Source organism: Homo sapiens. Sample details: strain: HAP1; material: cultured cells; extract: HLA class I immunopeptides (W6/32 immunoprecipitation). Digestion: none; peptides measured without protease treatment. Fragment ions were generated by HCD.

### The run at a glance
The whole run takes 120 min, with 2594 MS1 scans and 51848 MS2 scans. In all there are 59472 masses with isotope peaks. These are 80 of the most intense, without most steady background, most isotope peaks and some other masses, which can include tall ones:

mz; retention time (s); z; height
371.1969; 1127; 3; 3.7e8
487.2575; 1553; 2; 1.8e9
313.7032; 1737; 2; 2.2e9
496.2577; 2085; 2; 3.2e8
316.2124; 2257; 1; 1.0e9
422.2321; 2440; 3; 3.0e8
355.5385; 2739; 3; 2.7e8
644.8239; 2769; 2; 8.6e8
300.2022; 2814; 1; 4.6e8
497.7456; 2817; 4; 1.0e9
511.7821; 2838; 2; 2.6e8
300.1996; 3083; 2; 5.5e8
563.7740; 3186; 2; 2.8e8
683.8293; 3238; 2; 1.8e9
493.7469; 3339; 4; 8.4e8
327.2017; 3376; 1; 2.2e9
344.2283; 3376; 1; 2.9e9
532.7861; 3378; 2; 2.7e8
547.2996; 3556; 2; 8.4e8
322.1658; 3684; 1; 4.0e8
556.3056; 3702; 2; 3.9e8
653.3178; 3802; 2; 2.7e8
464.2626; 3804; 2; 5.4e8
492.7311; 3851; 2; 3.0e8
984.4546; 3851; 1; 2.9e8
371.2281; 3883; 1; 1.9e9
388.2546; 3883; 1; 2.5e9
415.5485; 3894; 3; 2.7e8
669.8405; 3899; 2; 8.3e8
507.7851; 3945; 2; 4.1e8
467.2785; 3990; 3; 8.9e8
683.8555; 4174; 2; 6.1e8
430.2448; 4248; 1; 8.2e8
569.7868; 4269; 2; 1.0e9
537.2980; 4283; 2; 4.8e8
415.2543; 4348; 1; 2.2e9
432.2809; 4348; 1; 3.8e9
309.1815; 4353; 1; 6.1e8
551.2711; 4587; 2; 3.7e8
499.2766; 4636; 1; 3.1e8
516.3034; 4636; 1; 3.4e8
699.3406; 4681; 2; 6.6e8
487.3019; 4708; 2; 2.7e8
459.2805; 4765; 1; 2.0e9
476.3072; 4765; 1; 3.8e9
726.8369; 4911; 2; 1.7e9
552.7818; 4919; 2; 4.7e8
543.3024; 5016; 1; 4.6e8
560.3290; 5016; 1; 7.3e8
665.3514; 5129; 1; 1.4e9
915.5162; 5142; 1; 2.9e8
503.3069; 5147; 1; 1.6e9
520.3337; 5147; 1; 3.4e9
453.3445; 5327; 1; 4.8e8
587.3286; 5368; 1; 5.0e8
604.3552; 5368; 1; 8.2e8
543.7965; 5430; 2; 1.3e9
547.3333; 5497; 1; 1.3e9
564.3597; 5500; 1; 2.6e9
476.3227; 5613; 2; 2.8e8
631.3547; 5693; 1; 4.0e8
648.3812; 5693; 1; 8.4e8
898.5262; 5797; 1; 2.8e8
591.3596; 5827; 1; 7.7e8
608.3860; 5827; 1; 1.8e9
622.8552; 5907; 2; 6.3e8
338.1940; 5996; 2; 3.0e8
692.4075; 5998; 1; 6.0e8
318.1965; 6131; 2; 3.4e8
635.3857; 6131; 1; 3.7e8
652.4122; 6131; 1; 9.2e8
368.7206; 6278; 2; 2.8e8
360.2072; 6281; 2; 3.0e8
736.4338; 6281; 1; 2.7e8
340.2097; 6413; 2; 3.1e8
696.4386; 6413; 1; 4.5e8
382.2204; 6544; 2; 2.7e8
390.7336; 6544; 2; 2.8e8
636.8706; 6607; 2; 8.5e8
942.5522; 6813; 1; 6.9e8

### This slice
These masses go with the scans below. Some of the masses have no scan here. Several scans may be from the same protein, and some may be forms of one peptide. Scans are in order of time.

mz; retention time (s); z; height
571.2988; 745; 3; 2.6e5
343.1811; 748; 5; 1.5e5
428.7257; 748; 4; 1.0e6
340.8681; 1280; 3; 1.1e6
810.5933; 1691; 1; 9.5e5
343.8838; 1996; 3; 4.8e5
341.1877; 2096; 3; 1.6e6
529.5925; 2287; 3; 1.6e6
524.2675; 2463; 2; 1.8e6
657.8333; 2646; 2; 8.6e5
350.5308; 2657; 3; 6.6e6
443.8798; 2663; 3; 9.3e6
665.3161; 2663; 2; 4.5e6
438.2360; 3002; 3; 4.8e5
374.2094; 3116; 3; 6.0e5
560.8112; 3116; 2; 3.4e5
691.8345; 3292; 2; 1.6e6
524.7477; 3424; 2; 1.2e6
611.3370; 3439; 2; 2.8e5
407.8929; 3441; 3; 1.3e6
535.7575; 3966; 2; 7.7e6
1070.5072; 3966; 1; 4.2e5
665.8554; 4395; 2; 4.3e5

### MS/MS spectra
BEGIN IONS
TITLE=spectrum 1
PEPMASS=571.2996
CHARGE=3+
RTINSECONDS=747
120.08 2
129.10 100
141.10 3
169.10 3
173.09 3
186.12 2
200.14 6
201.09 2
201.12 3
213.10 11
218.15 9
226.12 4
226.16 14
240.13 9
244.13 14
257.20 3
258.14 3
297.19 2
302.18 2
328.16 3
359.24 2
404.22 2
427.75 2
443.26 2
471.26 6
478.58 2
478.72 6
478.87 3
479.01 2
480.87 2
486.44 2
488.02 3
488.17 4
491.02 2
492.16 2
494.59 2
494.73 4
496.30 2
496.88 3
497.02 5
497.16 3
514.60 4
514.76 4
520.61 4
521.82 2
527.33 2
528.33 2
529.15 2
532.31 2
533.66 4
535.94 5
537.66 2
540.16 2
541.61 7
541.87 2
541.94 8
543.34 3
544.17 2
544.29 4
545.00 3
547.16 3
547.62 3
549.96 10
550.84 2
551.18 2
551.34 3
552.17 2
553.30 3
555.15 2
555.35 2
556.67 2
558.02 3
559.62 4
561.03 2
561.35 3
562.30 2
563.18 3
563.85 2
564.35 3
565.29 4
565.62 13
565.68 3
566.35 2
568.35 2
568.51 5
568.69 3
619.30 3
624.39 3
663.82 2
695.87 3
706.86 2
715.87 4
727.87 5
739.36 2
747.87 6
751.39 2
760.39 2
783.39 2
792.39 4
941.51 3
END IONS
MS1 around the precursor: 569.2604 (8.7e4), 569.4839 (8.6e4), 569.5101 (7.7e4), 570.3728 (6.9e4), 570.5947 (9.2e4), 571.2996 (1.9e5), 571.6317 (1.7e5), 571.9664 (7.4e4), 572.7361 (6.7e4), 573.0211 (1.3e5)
Best match: KEKGKFEDM(ox)AKADKA
Estimated confidence: very strong, 99%
Protein: High mobility group protein B1 (HMGB1, P09429) (or a close relative)
Fragment ions: 218.15 y2 +KA, 404.22 y4 +AD, 532.31 y5 +K, 302.18 y6²⁺ +A, 663.82 y12²⁺, 727.87 y13²⁺ +K, 792.39 y14²⁺ +E, 258.14 b2 +KE, 443.26 b4 +KG, 747.87 b13²⁺, 200.14 y2-H2O, 201.12 y2-NH3, 695.87 y13-CH4SO²⁺, 760.39 y14-CH4SO²⁺, 783.39 y14-H2O²⁺, 240.13 b2-H2O, 739.36 b13-NH3²⁺, 549.96 precursor-CH4SO³⁺, 565.29 precursor-H2O³⁺, 565.62 precursor-NH3³⁺, 120.08 Imm-F

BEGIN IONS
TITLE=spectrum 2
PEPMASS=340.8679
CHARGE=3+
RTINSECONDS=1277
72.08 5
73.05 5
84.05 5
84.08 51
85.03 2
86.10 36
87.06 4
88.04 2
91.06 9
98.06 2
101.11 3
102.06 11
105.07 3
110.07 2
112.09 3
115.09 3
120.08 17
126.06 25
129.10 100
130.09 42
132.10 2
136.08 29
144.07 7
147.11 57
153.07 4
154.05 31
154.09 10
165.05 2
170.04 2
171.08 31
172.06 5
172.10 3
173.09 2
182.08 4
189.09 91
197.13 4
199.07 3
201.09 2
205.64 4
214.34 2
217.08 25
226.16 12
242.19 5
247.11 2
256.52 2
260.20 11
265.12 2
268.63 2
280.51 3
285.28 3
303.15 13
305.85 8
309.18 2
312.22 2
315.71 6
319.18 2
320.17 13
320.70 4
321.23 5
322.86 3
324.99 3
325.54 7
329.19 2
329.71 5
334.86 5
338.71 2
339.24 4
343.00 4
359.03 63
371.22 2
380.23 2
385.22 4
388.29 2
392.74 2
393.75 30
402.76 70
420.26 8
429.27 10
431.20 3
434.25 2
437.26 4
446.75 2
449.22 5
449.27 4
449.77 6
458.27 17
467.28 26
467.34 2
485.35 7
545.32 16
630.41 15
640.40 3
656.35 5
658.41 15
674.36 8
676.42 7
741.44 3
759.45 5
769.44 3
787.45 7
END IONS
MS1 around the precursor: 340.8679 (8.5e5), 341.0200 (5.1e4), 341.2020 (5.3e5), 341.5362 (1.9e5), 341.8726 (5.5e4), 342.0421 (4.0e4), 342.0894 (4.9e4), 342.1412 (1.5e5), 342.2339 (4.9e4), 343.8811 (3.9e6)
Best match: SEYRPKIK
Estimated confidence: very strong, 99%
Protein: High mobility group protein B1 (HMGB1, P09429) (or a close relative)
Fragment ions: 147.11 y1 +K, 260.20 y2 +I, 388.29 y3 +K, 485.35 y4 +P, 321.23 y5²⁺ +R, 402.76 y6²⁺ +Y, 467.28 y7²⁺ +E, 217.08 b2 +SE, 268.63 b4²⁺ +YR, 129.10 y1-H2O, 130.09 y1-NH3, 242.19 y2-H2O, 458.27 y7-H2O²⁺, 199.07 b2-H2O, 189.09 a2, 334.86 precursor-H2O³⁺, 339.24 int(PKI), 431.20 int(EYR-H2O), 449.22 int(EYR), 545.32 int(YRPK), 84.05 Imm-E-H2O, 84.08 Imm-K-NH3, 86.10 Imm-L/I, 101.11 Imm-K, 102.06 Imm-E, 112.09 Imm-R-NH3, 136.08 Imm-Y

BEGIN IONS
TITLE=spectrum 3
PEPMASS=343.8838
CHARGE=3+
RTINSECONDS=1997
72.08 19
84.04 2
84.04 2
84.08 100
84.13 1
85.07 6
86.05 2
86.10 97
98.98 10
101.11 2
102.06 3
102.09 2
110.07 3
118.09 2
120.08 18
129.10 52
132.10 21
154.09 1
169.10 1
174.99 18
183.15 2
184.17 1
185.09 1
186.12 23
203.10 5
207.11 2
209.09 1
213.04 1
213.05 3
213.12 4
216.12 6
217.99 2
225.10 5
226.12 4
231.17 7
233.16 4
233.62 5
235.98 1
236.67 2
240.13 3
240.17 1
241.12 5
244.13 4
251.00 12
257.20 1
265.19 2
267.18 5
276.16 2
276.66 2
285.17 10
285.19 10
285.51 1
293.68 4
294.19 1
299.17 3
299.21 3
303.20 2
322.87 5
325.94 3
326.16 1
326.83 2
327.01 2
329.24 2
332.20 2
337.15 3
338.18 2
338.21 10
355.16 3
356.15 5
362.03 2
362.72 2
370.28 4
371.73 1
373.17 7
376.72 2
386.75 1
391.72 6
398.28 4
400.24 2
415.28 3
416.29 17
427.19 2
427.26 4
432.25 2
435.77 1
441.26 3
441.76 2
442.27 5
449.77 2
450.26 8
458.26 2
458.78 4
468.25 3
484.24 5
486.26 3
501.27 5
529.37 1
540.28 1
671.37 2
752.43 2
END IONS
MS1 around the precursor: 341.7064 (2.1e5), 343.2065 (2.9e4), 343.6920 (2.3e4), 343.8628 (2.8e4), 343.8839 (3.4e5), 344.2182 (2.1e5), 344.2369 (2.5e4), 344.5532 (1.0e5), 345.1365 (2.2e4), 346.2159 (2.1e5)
Best match: KEDKIGKVL
Estimated confidence: very strong, 99%
Protein: Coiled-coil domain-containing protein 77 (CCDC77, Q9BR77)
Fragment ions: 132.10 y1 +L, 231.17 y2 +V, 416.29 y4 +GK, 529.37 y5 +I, 265.19 y5²⁺, 329.24 y6²⁺ +K, 386.75 y7²⁺ +D, 373.17 b3 +KED, 501.27 b4 +K, 671.37 b6 +IG, 400.24 b7²⁺ +K, 449.77 b8²⁺ +V, 398.28 y4-H2O, 442.27 y8-H2O²⁺, 240.13 b2-H2O, 241.12 b2-NH3, 355.16 b3-H2O, 356.15 b3-NH3, 484.24 b4-NH3, 299.17 b5-NH3²⁺, 391.72 b7-NH3²⁺, 441.26 b8-NH3²⁺, 101.11 a1, 338.21 precursor-NH3³⁺, 285.19 int(GKV), 299.21 int(KIG), 486.26 int(EDKI), 72.08 Imm-V, 84.04 Imm-E-H2O, 84.08 Imm-K-NH3, 86.10 Imm-L/I, 102.06 Imm-E

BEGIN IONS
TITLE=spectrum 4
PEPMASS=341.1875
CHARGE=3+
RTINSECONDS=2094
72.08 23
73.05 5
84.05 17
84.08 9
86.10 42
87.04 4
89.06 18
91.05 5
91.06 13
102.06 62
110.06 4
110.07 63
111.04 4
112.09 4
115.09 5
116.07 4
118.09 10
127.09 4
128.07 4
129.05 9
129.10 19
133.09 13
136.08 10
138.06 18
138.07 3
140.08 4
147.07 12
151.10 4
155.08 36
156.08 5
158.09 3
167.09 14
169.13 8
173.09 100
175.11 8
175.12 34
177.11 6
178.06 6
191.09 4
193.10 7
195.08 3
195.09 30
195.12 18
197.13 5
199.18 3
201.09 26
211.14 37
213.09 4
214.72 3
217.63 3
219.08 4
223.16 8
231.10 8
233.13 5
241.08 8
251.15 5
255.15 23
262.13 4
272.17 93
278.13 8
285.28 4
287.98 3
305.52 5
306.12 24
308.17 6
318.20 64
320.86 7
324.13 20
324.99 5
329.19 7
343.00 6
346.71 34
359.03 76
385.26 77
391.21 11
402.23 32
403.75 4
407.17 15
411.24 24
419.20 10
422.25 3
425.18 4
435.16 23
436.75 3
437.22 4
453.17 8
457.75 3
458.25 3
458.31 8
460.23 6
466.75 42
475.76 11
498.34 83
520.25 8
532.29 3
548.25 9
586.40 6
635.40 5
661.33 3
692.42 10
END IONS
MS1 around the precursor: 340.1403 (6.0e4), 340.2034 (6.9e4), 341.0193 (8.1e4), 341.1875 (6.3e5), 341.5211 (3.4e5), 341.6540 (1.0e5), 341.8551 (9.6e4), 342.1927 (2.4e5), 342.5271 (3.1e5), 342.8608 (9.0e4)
Best match: AEEGHIIPR
Estimated confidence: very strong, 99%
Protein: Tyrosyl-DNA phosphodiesterase 2 (TDP2, O95551)
Fragment ions: 175.12 y1 +R, 272.17 y2 +P, 385.26 y3 +I, 498.34 y4 +I, 635.40 y5 +H, 318.20 y5²⁺, 692.42 y6 +G, 346.71 y6²⁺, 411.24 y7²⁺ +E, 475.76 y8²⁺ +E, 201.09 b2 +AE, 158.09 y1-NH3, 255.15 y2-NH3, 402.23 y7-H2O²⁺, 466.75 y8-H2O²⁺, 173.09 a2, 167.09 int(GH-CO), 195.09 int(GH), 223.16 int(HI-CO), 251.15 int(HI), 306.12 int(EGH-H2O), 308.17 int(GHI), 324.13 int(EGH), 437.22 int(EGHI), 453.17 int(EEGH), 84.05 Imm-E-H2O, 86.10 Imm-L/I, 102.06 Imm-E, 110.07 Imm-H, 112.09 Imm-R-NH3

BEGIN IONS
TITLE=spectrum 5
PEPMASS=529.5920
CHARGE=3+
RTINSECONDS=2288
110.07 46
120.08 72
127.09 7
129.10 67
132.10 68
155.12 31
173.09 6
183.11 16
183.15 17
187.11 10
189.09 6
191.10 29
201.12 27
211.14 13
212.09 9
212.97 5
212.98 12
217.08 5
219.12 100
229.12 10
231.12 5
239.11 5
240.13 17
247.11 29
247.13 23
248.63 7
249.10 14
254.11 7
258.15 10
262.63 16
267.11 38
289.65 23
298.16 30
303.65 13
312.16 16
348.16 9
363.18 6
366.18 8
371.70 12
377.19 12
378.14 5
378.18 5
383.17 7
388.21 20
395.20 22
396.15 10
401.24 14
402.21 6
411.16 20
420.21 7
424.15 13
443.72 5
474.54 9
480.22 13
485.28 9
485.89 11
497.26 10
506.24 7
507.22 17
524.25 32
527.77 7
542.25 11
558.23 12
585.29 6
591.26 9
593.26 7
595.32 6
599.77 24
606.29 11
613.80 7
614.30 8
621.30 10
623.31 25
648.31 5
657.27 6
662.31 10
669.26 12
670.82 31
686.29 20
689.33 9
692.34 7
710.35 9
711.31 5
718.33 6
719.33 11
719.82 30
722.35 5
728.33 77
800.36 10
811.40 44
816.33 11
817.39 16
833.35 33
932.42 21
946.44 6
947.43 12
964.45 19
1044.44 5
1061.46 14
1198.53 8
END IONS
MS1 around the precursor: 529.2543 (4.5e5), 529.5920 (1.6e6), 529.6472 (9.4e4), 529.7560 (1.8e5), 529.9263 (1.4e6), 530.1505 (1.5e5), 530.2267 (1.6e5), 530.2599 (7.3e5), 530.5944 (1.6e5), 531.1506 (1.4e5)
Best match: KEHEVFQRDGNDL
Estimated confidence: very strong, 99%
Protein: DnaJ homolog subfamily A member 2 (DNAJA2, O60884)
Fragment ions: 132.10 y1 +L, 247.13 y2 +D, 689.33 y6, 964.45 y8 +FQ, 258.15 b2 +KE, 395.20 b3 +H, 524.25 b4 +E, 262.63 b4²⁺, 623.31 b5 +V, 312.16 b5²⁺, 527.77 b8²⁺ +FQR, 585.29 b9²⁺ +D, 613.80 b10²⁺ +G, 670.82 b11²⁺ +N, 728.33 b12²⁺ +D, 229.12 y2-H2O, 800.36 y7-NH3, 946.44 y8-H2O, 947.43 y8-NH3, 240.13 b2-H2O, 377.19 b3-H2O, 378.18 b3-NH3, 506.24 b4-H2O, 507.22 b4-NH3, 254.11 b4-NH3²⁺, 606.29 b5-NH3, 303.65 b5-NH3²⁺, 662.31 b11-NH3²⁺, 719.33 b12-H2O²⁺, 719.82 b12-NH3²⁺, 595.32 a5, 239.11 int(EH-CO), 249.10 int(EH-H2O), 267.11 int(EH), 366.18 int(HEV), 378.14 int(EHE-H2O), 396.15 int(EHE), 110.07 Imm-H, 120.08 Imm-F, 614.30 b10²⁺ iso1

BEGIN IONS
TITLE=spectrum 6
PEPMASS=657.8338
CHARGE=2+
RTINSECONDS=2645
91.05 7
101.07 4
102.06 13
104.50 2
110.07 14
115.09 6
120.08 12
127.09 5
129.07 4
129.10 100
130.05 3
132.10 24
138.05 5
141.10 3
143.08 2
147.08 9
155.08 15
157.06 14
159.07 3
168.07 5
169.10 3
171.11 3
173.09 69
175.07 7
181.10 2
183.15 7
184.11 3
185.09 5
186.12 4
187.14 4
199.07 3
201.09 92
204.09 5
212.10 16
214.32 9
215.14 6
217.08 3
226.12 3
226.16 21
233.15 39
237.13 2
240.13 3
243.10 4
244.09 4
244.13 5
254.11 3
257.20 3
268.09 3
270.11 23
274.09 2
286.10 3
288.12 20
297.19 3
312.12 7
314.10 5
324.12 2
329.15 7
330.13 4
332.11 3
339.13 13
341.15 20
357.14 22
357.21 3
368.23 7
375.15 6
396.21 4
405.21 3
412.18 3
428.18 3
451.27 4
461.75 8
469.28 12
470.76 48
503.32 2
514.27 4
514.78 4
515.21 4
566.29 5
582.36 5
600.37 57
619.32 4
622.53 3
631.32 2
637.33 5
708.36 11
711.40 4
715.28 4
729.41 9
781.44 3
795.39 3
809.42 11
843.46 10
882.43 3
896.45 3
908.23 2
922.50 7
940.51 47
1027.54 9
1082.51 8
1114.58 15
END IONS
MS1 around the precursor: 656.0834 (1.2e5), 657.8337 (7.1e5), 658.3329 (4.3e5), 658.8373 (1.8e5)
Best match: AESSPNEPKAATL
Estimated confidence: very strong, 99%
Protein: Caspase activity and apoptosis inhibitor 1 (CAAP1, Q9H8G2)
Fragment ions: 132.10 y1 +L, 233.15 y2 +T, 503.32 y5 +KAA, 600.37 y6 +P, 729.41 y7 +E, 843.46 y8 +N, 940.51 y9 +P, 470.76 y9²⁺, 1027.54 y10 +S, 514.27 y10²⁺, 1114.58 y11 +S, 201.09 b2 +AE, 288.12 b3 +S, 375.15 b4 +S, 715.28 b7 +PNE, 1082.51 b11, 215.14 y2-H2O, 357.21 y4-H2O, 582.36 y6-H2O, 711.40 y7-H2O, 922.50 y9-H2O, 461.75 y9-H2O²⁺, 270.11 b3-H2O, 357.14 b4-H2O, 173.09 a2, 115.09 int(AA-CO), 143.08 int(AA), 147.08 int(SS-CO), 157.06 int(SS-H2O), 175.07 int(SS), 184.11 int(PN-CO), 185.09 int(SP), 199.07 int(ES-H2O), 212.10 int(PN), 217.08 int(ES), 226.12 int(AAT-H2O), 226.16 int(PK), 244.09 int(NE), 244.13 int(AAT), 297.19 int(PKA), 341.15 int(PNE), 368.23 int(PKAA), 428.18 int(SPNE), 469.28 int(PKAAT), 566.29 int(PNEPK), 637.33 int(PNEPKA), 102.06 Imm-E, 514.78 y10²⁺ iso1

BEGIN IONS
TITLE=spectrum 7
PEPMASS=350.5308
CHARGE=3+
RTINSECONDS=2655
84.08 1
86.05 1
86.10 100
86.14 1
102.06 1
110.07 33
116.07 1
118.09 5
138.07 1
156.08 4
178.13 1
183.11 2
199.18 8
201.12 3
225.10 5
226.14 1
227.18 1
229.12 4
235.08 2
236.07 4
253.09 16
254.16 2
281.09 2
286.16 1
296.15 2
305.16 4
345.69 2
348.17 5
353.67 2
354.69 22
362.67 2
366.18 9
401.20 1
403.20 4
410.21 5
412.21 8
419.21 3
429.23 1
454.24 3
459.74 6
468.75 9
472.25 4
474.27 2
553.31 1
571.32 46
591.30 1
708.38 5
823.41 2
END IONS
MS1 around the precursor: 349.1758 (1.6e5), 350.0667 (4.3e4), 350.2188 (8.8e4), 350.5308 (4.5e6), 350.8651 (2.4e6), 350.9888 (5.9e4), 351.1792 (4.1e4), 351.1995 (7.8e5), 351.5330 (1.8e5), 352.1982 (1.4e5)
Best match: LLDHPRAEV
Estimated confidence: very strong, 99%
Protein: Splicing regulator ARVCF (ARVCF, O00192)
Fragment ions: 118.09 y1 +V, 474.27 y4 +RAE, 571.32 y5 +P, 286.16 y5²⁺, 708.38 y6 +H, 354.69 y6²⁺, 823.41 y7 +D, 412.21 y7²⁺, 468.75 y8²⁺ +L, 227.18 b2 +LL, 229.12 y2-H2O, 553.31 y5-H2O, 345.69 y6-H2O²⁺, 403.20 y7-H2O²⁺, 459.74 y8-H2O²⁺, 199.18 a2, 225.10 int(DH-CO), 253.09 int(DH), 254.16 int(PR), 366.18 int(LDH), 454.24 int(PRAE), 86.10 Imm-L/I, 102.06 Imm-E, 110.07 Imm-H

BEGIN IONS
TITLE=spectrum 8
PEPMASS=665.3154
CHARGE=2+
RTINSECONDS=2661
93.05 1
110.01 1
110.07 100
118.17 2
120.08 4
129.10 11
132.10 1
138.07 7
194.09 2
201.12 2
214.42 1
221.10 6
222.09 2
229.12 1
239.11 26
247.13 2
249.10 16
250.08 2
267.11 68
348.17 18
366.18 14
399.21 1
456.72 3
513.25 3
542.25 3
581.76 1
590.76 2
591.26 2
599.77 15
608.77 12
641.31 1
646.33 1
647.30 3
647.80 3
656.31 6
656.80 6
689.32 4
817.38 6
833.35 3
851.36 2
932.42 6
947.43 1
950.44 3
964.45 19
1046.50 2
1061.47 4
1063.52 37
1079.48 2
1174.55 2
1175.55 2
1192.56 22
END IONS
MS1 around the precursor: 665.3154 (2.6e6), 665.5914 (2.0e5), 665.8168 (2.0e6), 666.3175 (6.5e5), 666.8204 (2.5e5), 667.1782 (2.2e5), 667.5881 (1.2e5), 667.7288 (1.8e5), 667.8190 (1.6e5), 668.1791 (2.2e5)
Relative to scan 5, the neutral mass is about 257.14 Da lighter. Shared peaks include that scan's y1, y2, y6 and y8. Shifted by that mass, divided by the ion's charge: scan 5's b4 to 267.11 (b2 here), b5 to 366.18 (b3 here), b8²⁺ to 399.21 (b6²⁺ here), b9²⁺ to 456.72 (b7²⁺ here), b11²⁺ to 542.25 (b9²⁺ here).
Best match: HEVFQRDGNDL
Estimated confidence: very strong, 99%
Protein: DnaJ homolog subfamily A member 2 (DNAJA2, O60884)
Fragment ions: 132.10 y1 +L, 247.13 y2 +D, 689.32 y6, 817.38 y7 +Q, 964.45 y8 +F, 1063.52 y9 +V, 1192.56 y10 +E, 267.11 b2 +HE, 366.18 b3 +V, 513.25 b4 +F, 641.31 b5 +Q, 399.21 b6²⁺ +R, 456.72 b7²⁺ +D, 542.25 b9²⁺ +GN, 599.77 b10²⁺ +D, 229.12 y2-H2O, 947.43 y8-NH3, 1046.50 y9-NH3, 1174.55 y10-H2O, 249.10 b2-H2O, 348.17 b3-H2O, 590.76 b10-H2O²⁺, 591.26 b10-NH3²⁺, 239.11 a2, 656.31 precursor-H2O²⁺, 656.80 precursor-NH3²⁺, 110.07 Imm-H, 120.08 Imm-F, 1175.55 y10-H2O iso1

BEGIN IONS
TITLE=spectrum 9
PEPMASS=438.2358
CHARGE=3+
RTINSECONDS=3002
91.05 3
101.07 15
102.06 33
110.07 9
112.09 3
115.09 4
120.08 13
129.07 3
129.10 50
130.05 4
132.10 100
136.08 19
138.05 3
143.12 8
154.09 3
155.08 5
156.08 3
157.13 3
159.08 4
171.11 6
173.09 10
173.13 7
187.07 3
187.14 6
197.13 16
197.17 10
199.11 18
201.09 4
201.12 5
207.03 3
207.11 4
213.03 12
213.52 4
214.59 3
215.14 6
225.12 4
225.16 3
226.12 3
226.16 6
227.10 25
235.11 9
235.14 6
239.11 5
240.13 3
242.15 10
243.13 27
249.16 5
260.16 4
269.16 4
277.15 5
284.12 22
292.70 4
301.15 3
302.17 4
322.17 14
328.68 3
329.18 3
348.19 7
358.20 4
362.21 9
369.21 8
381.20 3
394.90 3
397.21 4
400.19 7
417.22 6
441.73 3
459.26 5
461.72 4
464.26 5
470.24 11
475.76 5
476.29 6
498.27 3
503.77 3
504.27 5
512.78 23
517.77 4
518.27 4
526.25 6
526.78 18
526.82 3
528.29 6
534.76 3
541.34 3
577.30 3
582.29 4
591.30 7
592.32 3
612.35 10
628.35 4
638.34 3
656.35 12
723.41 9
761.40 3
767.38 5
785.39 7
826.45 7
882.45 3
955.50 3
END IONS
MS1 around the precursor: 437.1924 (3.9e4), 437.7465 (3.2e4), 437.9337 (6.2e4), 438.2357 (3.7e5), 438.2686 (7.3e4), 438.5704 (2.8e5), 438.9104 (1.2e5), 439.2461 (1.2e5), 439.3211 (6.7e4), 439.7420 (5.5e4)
Best match: RENKQPEGLEL
Estimated confidence: very strong, 99%
Protein: Caspase activity and apoptosis inhibitor 1 (CAAP1, Q9H8G2)
Fragment ions: 132.10 y1 +L, 400.19 b3 +REN, 528.29 b4 +K, 656.35 b5 +Q, 328.68 b5²⁺, 882.45 b7 +PE, 441.73 b7²⁺, 470.24 b8²⁺ +G, 526.78 b9²⁺ +L, 591.30 b10²⁺ +E, 243.13 y2-H2O, 638.34 b5-H2O, 461.72 b8-NH3²⁺, 517.77 b9-H2O²⁺, 518.27 b9-NH3²⁺, 582.29 b10-H2O²⁺, 628.35 a5, 284.12 int(PEG), 397.21 int(PEGL), 526.25 int(PEGLE), 101.07 Imm-Q, 102.06 Imm-E, 112.09 Imm-R-NH3

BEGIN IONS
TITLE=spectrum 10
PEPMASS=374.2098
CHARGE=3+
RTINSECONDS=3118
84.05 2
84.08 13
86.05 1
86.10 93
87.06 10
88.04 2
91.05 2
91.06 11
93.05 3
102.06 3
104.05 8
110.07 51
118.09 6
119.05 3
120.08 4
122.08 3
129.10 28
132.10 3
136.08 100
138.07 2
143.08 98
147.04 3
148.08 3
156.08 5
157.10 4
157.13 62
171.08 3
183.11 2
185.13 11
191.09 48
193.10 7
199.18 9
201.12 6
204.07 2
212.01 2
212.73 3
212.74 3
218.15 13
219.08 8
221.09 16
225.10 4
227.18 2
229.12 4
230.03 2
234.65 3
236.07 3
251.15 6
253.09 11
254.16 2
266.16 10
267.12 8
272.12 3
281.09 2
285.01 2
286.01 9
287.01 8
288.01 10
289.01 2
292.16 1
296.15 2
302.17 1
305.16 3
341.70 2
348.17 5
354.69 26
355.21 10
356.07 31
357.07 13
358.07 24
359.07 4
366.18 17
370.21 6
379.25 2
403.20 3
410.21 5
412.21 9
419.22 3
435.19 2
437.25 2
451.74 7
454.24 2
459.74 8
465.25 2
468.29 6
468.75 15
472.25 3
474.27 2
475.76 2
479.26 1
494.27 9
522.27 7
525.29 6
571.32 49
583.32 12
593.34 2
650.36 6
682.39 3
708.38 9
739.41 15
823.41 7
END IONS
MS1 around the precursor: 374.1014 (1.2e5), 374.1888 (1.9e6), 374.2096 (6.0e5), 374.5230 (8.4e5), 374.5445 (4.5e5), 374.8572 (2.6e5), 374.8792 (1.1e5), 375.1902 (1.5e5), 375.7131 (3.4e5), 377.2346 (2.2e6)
Against scan 7, this peptide measures about 71.04 Da heavier. Recurring here: that scan's y1, y4, y5, y6, y6²⁺, y7, y7²⁺ and y8²⁺.
Best match: ALLDHPRAEV
Estimated confidence: very strong, 99%
Protein: Splicing regulator ARVCF (ARVCF, O00192)
Fragment ions: 118.09 y1 +V, 474.27 y4 +RAE, 571.32 y5 +P, 708.38 y6 +H, 354.69 y6²⁺, 823.41 y7 +D, 412.21 y7²⁺, 468.75 y8²⁺ +L, 525.29 y9²⁺ +L, 185.13 b2 +AL, 229.12 y2-H2O, 403.20 y7-H2O²⁺, 459.74 y8-H2O²⁺, 157.13 a2, 366.18 int(LDH), 454.24 int(PRAE), 479.26 int(LLDH), 84.05 Imm-E-H2O, 86.10 Imm-L/I, 88.04 Imm-D, 102.06 Imm-E, 110.07 Imm-H

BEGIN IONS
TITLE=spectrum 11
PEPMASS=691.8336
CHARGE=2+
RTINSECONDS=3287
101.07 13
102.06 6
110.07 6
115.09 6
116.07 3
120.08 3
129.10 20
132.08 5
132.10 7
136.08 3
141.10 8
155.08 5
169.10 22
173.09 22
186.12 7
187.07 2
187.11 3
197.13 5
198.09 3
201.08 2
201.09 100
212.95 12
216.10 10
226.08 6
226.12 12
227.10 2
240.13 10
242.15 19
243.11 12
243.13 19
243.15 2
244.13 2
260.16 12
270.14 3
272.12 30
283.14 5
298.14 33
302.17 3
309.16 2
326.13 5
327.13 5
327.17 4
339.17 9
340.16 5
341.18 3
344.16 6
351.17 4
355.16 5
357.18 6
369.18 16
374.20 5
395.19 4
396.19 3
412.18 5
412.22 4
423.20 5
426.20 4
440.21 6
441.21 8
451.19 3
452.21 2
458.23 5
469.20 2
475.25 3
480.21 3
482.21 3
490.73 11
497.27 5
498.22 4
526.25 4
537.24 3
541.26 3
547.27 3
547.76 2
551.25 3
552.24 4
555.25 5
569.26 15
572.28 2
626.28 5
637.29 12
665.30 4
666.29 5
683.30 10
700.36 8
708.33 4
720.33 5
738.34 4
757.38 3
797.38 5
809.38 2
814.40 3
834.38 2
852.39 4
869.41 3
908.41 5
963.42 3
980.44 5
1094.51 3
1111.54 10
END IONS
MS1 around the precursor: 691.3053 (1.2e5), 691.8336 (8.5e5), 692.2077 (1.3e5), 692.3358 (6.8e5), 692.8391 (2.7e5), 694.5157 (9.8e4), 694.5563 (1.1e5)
Best match: AEAPAEGGPQTNQL
Estimated confidence: very strong, 99%
Protein: Zinc finger and BTB domain-containing protein 20 (ZBTB20, Q9HC78)
Fragment ions: 132.10 y1 +L, 260.16 y2 +Q, 374.20 y3 +N, 475.25 y4 +T, 700.36 y6 +PQ, 757.38 y7 +G, 814.40 y8 +G, 1111.54 y11 +PAE, 201.09 b2 +AE, 272.12 b3 +A, 369.18 b4 +P, 440.21 b5 +A, 569.26 b6 +E, 626.28 b7 +G, 683.30 b8 +G, 908.41 b10 +PQ, 242.15 y2-H2O, 243.13 y2-NH3, 357.18 y3-NH3, 458.23 y4-NH3, 797.38 y8-NH3, 1094.51 y11-NH3, 351.17 b4-H2O, 551.25 b6-H2O, 173.09 a2, 244.13 a3, 341.18 a4, 412.22 a5, 541.26 a6, 141.10 int(AP-CO), 155.08 int(GP), 169.10 int(AP), 187.07 int(EG), 198.09 int(TN-H2O), 216.10 int(TN), 226.12 int(PQ), 240.13 int(APA), 243.11 int(NQ), 283.14 int(GPQ), 298.14 int(EAP), 309.16 int(PQT-H2O), 327.17 int(PQT), 340.16 int(GGPQ), 344.16 int(QTN), 355.16 int(PAEG), 412.18 int(PAEGG), 441.21 int(PQTN), 101.07 Imm-Q, 102.06 Imm-E

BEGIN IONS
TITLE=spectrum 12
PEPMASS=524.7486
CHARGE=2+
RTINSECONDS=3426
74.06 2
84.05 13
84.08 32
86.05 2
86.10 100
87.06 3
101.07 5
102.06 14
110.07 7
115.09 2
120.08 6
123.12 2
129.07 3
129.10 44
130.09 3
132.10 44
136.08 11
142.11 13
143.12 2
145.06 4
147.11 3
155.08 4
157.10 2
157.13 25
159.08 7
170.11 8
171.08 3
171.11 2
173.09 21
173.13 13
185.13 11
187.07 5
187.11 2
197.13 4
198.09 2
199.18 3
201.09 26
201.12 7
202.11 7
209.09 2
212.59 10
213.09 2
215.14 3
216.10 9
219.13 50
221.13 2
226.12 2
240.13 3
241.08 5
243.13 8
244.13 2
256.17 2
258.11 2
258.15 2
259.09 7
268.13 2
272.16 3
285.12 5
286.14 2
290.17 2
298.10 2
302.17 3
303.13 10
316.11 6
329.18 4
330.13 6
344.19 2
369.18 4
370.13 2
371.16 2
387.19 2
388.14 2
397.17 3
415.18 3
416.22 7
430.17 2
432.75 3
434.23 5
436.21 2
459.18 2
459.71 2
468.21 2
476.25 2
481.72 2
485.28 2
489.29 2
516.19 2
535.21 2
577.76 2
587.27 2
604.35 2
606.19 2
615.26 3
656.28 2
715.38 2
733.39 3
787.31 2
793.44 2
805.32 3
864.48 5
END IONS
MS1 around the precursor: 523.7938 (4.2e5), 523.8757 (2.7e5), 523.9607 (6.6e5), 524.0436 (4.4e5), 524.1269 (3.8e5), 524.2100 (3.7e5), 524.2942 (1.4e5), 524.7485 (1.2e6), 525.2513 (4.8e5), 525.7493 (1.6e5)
Best match: AEEEGVSGASL
Estimated confidence: strong, 90%
Protein: Pericentriolar material 1 protein (PCM1, Q15154)
Fragment ions: 132.10 y1 +L, 219.13 y2 +S, 290.17 y3 +A, 434.23 y5 +SG, 201.09 b2 +AE, 330.13 b3 +E, 459.18 b4 +E, 516.19 b5 +G, 615.26 b6 +V, 201.12 y2-H2O, 272.16 y3-H2O, 329.18 y4-H2O, 416.22 y5-H2O, 173.09 a2, 587.27 a6, 101.07 int(GA-CO), 129.07 int(GA), 129.10 int(GV-CO), 145.06 int(SG), 157.10 int(GV), 159.08 int(AS), 187.07 int(EG), 187.11 int(VS), 198.09 int(SGA-H2O), 216.10 int(SGA), 226.12 int(GVS-H2O), 241.08 int(EE-H2O), 244.13 int(GVS), 259.09 int(EE), 268.13 int(EGV-H2O), 286.14 int(EGV), 298.10 int(EEG-H2O), 303.13 int(SGAS), 316.11 int(EEG), 370.13 int(EEE-H2O), 388.14 int(EEE), 415.18 int(EEGV), 84.05 Imm-E-H2O, 86.10 Imm-L/I, 102.06 Imm-E

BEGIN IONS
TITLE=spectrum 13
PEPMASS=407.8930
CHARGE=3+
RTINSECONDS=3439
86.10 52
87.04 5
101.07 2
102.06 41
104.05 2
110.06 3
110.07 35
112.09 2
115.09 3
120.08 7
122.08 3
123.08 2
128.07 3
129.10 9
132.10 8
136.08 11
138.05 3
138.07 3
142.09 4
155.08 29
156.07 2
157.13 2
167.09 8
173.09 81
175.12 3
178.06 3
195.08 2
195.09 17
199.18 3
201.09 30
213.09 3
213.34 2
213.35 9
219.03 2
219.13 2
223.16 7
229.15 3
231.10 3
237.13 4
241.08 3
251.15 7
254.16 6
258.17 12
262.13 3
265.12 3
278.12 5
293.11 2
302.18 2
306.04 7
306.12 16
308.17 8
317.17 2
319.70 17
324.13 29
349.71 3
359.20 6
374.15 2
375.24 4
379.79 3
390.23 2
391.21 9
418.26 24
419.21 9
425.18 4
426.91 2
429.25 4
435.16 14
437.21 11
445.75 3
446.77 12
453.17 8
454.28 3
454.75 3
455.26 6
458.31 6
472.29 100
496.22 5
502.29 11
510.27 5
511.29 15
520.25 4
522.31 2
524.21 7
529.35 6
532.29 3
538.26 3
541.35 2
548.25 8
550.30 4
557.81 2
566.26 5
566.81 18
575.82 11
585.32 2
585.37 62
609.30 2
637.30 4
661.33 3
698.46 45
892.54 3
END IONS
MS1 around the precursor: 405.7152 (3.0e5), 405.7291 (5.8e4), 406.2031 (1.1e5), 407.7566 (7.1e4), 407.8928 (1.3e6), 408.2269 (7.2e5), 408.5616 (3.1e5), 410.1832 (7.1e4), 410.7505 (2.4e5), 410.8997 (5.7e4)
Against scan 4, the neutral mass is about 200.12 Da heavier. The peaks in common include that scan's b2. Shifted by that mass, divided by the ion's charge: scan 4's y1 to 375.24 (y3 here), y2 to 472.29 (y4 here), y3 to 585.37 (y5 here), y4 to 698.46 (y6 here), y5²⁺ to 418.26 (y7²⁺ here).
Best match: AEEGHIIPRSL
Estimated confidence: very strong, 99%
Protein: Tyrosyl-DNA phosphodiesterase 2 (TDP2, O95551)
Fragment ions: 132.10 y1 +L, 219.13 y2 +S, 375.24 y3 +R, 472.29 y4 +P, 585.37 y5 +I, 698.46 y6 +I, 418.26 y7²⁺ +H, 892.54 y8 +G, 446.77 y8²⁺, 511.29 y9²⁺ +E, 575.82 y10²⁺ +E, 201.09 b2 +AE, 524.21 b5 +EGH, 637.30 b6 +I, 454.28 y4-H2O, 455.26 y4-NH3, 502.29 y9-H2O²⁺, 566.81 y10-H2O²⁺, 173.09 a2, 496.22 a5, 609.30 a6, 167.09 int(GH-CO), 195.09 int(GH), 223.16 int(HI-CO), 251.15 int(HI), 254.16 int(PR), 306.12 int(EGH-H2O), 308.17 int(GHI), 324.13 int(EGH), 437.21 int(EGHI), 453.17 int(EEGH), 86.10 Imm-L/I, 102.06 Imm-E, 110.07 Imm-H, 112.09 Imm-R-NH3

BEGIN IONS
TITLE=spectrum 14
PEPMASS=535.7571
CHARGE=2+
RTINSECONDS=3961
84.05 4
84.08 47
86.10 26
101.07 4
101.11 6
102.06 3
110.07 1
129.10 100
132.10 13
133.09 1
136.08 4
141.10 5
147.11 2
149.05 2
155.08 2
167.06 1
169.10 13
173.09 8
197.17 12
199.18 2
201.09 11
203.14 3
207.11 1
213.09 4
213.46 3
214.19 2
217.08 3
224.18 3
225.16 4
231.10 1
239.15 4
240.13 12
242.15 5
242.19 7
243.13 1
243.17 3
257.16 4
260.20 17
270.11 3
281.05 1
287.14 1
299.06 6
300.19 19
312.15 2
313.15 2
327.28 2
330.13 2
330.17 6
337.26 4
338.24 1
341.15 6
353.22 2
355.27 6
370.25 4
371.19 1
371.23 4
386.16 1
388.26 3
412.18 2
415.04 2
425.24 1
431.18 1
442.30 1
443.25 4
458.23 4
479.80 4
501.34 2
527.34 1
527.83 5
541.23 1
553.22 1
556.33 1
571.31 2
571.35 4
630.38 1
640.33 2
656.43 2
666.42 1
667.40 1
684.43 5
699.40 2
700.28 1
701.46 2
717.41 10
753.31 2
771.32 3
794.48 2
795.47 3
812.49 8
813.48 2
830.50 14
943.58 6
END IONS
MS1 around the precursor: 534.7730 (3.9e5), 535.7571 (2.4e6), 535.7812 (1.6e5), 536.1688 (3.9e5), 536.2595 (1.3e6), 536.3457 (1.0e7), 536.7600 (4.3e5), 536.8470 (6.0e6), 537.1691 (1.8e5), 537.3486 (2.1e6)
Best match: AEETPDGAPAL
Estimated confidence: very strong, 99%
Protein: cAMP-dependent protein kinase catalytic subunit PRKX (PRKX, P51817)
Fragment ions: 132.10 y1 +L, 203.14 y2 +A, 300.19 y3 +P, 371.23 y4 +A, 640.33 y7 +PDG, 201.09 b2 +AE, 330.13 b3 +E, 431.18 b4 +T, 700.28 b7 +PDG, 771.32 b8 +A, 353.22 y4-H2O, 753.31 b8-H2O, 173.09 a2, 84.05 Imm-E-H2O, 86.10 Imm-L/I, 102.06 Imm-E
Further peaks fit a co-eluting peptide: KLISELQKL/2 at m/z 536.35, with 242.19 b2, 260.20 y2, 355.27 b3, 388.26 y3, 442.30 b4, 501.34 y4, 630.38 y5, 684.43 b6, 717.41 y6, 812.49 b7, 830.50 y7, 943.58 y8

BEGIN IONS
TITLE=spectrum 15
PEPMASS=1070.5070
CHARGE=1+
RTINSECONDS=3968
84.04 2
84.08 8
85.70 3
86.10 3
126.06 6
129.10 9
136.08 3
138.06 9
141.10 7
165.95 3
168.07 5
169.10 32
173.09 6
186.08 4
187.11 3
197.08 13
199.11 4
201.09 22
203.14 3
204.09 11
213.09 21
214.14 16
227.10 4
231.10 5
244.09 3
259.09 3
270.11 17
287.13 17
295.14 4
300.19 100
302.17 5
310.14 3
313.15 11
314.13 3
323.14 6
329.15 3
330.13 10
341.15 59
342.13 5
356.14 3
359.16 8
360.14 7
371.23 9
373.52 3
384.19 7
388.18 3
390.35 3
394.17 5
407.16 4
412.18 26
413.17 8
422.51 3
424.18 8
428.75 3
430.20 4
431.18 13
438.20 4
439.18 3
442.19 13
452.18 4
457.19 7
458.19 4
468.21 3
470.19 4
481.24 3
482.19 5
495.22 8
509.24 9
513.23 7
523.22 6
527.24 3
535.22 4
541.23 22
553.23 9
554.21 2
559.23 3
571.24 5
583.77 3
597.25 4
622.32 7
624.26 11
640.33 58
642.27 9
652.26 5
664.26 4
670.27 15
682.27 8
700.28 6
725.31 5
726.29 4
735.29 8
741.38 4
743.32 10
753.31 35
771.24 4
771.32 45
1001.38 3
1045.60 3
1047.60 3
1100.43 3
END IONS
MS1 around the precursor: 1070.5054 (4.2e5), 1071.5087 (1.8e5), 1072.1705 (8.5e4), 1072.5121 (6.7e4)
Same neutral mass as scan 14, in a different charge state and at about the same time. Recurring here: that scan's b3, b4, b7, b8, y2, y3, y4 and y7.
Best match: AEETPDGAPAL
Estimated confidence: very strong, 99%
Protein: cAMP-dependent protein kinase catalytic subunit PRKX (PRKX, P51817)
Fragment ions: 203.14 y2 +AL, 300.19 y3 +P, 371.23 y4 +A, 640.33 y7 +PDG, 741.38 y8 +T, 201.09 b2 +AE, 330.13 b3 +E, 431.18 b4 +T, 700.28 b7 +PDG, 771.32 b8 +A, 622.32 y7-H2O, 682.27 b7-H2O, 753.31 b8-H2O, 173.09 a2, 743.32 a8, 244.09 int(DGA), 270.11 int(PDG), 314.13 int(TPD), 341.15 int(PDGA), 342.13 int(EET-H2O), 360.14 int(EET), 438.20 int(PDGAP), 457.19 int(EETP), 509.24 int(PDGAPA), 84.04 Imm-E-H2O, 86.10 Imm-L/I

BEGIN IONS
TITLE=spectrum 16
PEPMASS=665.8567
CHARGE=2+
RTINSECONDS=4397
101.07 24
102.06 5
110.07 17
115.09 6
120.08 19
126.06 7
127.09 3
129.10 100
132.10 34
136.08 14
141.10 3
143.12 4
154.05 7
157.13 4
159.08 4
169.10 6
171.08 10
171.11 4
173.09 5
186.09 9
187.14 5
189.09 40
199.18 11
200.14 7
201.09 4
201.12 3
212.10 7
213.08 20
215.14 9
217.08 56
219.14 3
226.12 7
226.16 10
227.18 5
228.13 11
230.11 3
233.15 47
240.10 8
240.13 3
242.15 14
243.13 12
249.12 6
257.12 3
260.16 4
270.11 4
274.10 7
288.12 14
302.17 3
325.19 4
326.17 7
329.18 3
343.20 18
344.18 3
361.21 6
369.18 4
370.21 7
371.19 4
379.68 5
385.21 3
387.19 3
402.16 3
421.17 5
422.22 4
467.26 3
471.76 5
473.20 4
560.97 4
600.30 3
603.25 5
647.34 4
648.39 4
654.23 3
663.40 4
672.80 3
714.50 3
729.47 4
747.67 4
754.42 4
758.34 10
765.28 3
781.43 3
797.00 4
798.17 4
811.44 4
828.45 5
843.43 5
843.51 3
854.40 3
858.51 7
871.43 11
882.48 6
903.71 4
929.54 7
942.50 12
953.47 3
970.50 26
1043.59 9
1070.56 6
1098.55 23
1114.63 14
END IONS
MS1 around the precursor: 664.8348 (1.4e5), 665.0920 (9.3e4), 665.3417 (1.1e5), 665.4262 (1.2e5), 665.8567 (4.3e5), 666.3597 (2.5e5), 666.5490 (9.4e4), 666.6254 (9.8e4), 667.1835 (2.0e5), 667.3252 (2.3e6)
Best match: SEANAERIVQTL
Estimated confidence: very strong, 99%
Protein: Atypical kinase COQ8B, mitochondrial (COQ8B, Q96D53)
Fragment ions: 132.10 y1 +L, 233.15 y2 +T, 361.21 y3 +Q, 729.47 y6 +RIV, 858.51 y7 +E, 929.54 y8 +A, 1043.59 y9 +N, 1114.63 y10 +A, 217.08 b2 +SE, 288.12 b3 +A, 402.16 b4 +N, 473.20 b5 +A, 758.34 b7 +ER, 379.68 b7²⁺, 871.43 b8 +I, 970.50 b9 +V, 1098.55 b10 +Q, 600.30 b11²⁺ +T, 215.14 y2-H2O, 343.20 y3-H2O, 344.18 y3-NH3, 270.11 b3-H2O, 854.40 b8-NH3, 953.47 b9-NH3, 189.09 a2, 843.43 a8, 942.50 a9, 1070.56 a10, 257.12 int(ANA), 329.18 int(VQT), 101.07 Imm-Q, 102.06 Imm-E

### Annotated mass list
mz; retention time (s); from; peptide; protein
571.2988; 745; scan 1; KEKGKFEDM(ox)AKADKA; HMGB1 (or a close relative)
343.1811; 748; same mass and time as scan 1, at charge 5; KEKGKFEDM(ox)AKADKA; HMGB1 (or a close relative)
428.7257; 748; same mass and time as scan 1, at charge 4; KEKGKFEDM(ox)AKADKA; HMGB1 (or a close relative)
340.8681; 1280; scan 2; SEYRPKIK; HMGB1 (or a close relative)
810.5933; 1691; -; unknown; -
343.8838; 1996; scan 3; KEDKIGKVL; CCDC77
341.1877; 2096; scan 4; AEEGHIIPR; TDP2
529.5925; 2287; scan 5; KEHEVFQRDGNDL; DNAJA2
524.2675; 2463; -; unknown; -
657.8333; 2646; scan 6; AESSPNEPKAATL; CAAP1
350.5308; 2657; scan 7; LLDHPRAEV; ARVCF
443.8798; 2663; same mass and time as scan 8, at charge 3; HEVFQRDGNDL; DNAJA2
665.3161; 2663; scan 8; HEVFQRDGNDL; DNAJA2
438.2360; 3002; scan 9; RENKQPEGLEL; CAAP1
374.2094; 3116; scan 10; ALLDHPRAEV; ARVCF
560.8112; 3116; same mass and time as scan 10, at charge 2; ALLDHPRAEV; ARVCF
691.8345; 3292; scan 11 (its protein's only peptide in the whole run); AEAPAEGGPQTNQL; ZBTB20 (rests on one peptide)
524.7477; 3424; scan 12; AEEEGVSGASL; PCM1
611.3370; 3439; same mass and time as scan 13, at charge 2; AEEGHIIPRSL; TDP2
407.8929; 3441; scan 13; AEEGHIIPRSL; TDP2
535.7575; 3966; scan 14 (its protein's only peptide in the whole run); AEETPDGAPAL; PRKX (rests on one peptide)
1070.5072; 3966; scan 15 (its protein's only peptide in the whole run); AEETPDGAPAL; PRKX (rests on one peptide)
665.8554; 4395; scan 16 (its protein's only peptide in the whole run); SEANAERIVQTL; COQ8B (rests on one peptide)

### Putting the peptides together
- Scans 1 and 2: 2 peptides of High mobility group protein B1 (HMGB1, P09429). These scans cover residues 55-69 and 107-114 of its 215 residues. Each could also come from a close relative.
- Scans 4 and 13: 2 peptides of Tyrosyl-DNA phosphodiesterase 2 (TDP2, O95551). These scans cover residues 324-334 of its 362 residues.
- Scans 5 and 8: 2 peptides of DnaJ homolog subfamily A member 2 (DNAJA2, O60884). These scans cover residues 255-267 of its 412 residues.
- Scans 6 and 9: 2 peptides of Caspase activity and apoptosis inhibitor 1 (CAAP1, Q9H8G2). These scans cover residues 234-244 and 309-321 of its 361 residues.
- Scans 7 and 10: 2 peptides of Splicing regulator ARVCF (ARVCF, O00192). These scans cover residues 407-416 of its 962 residues.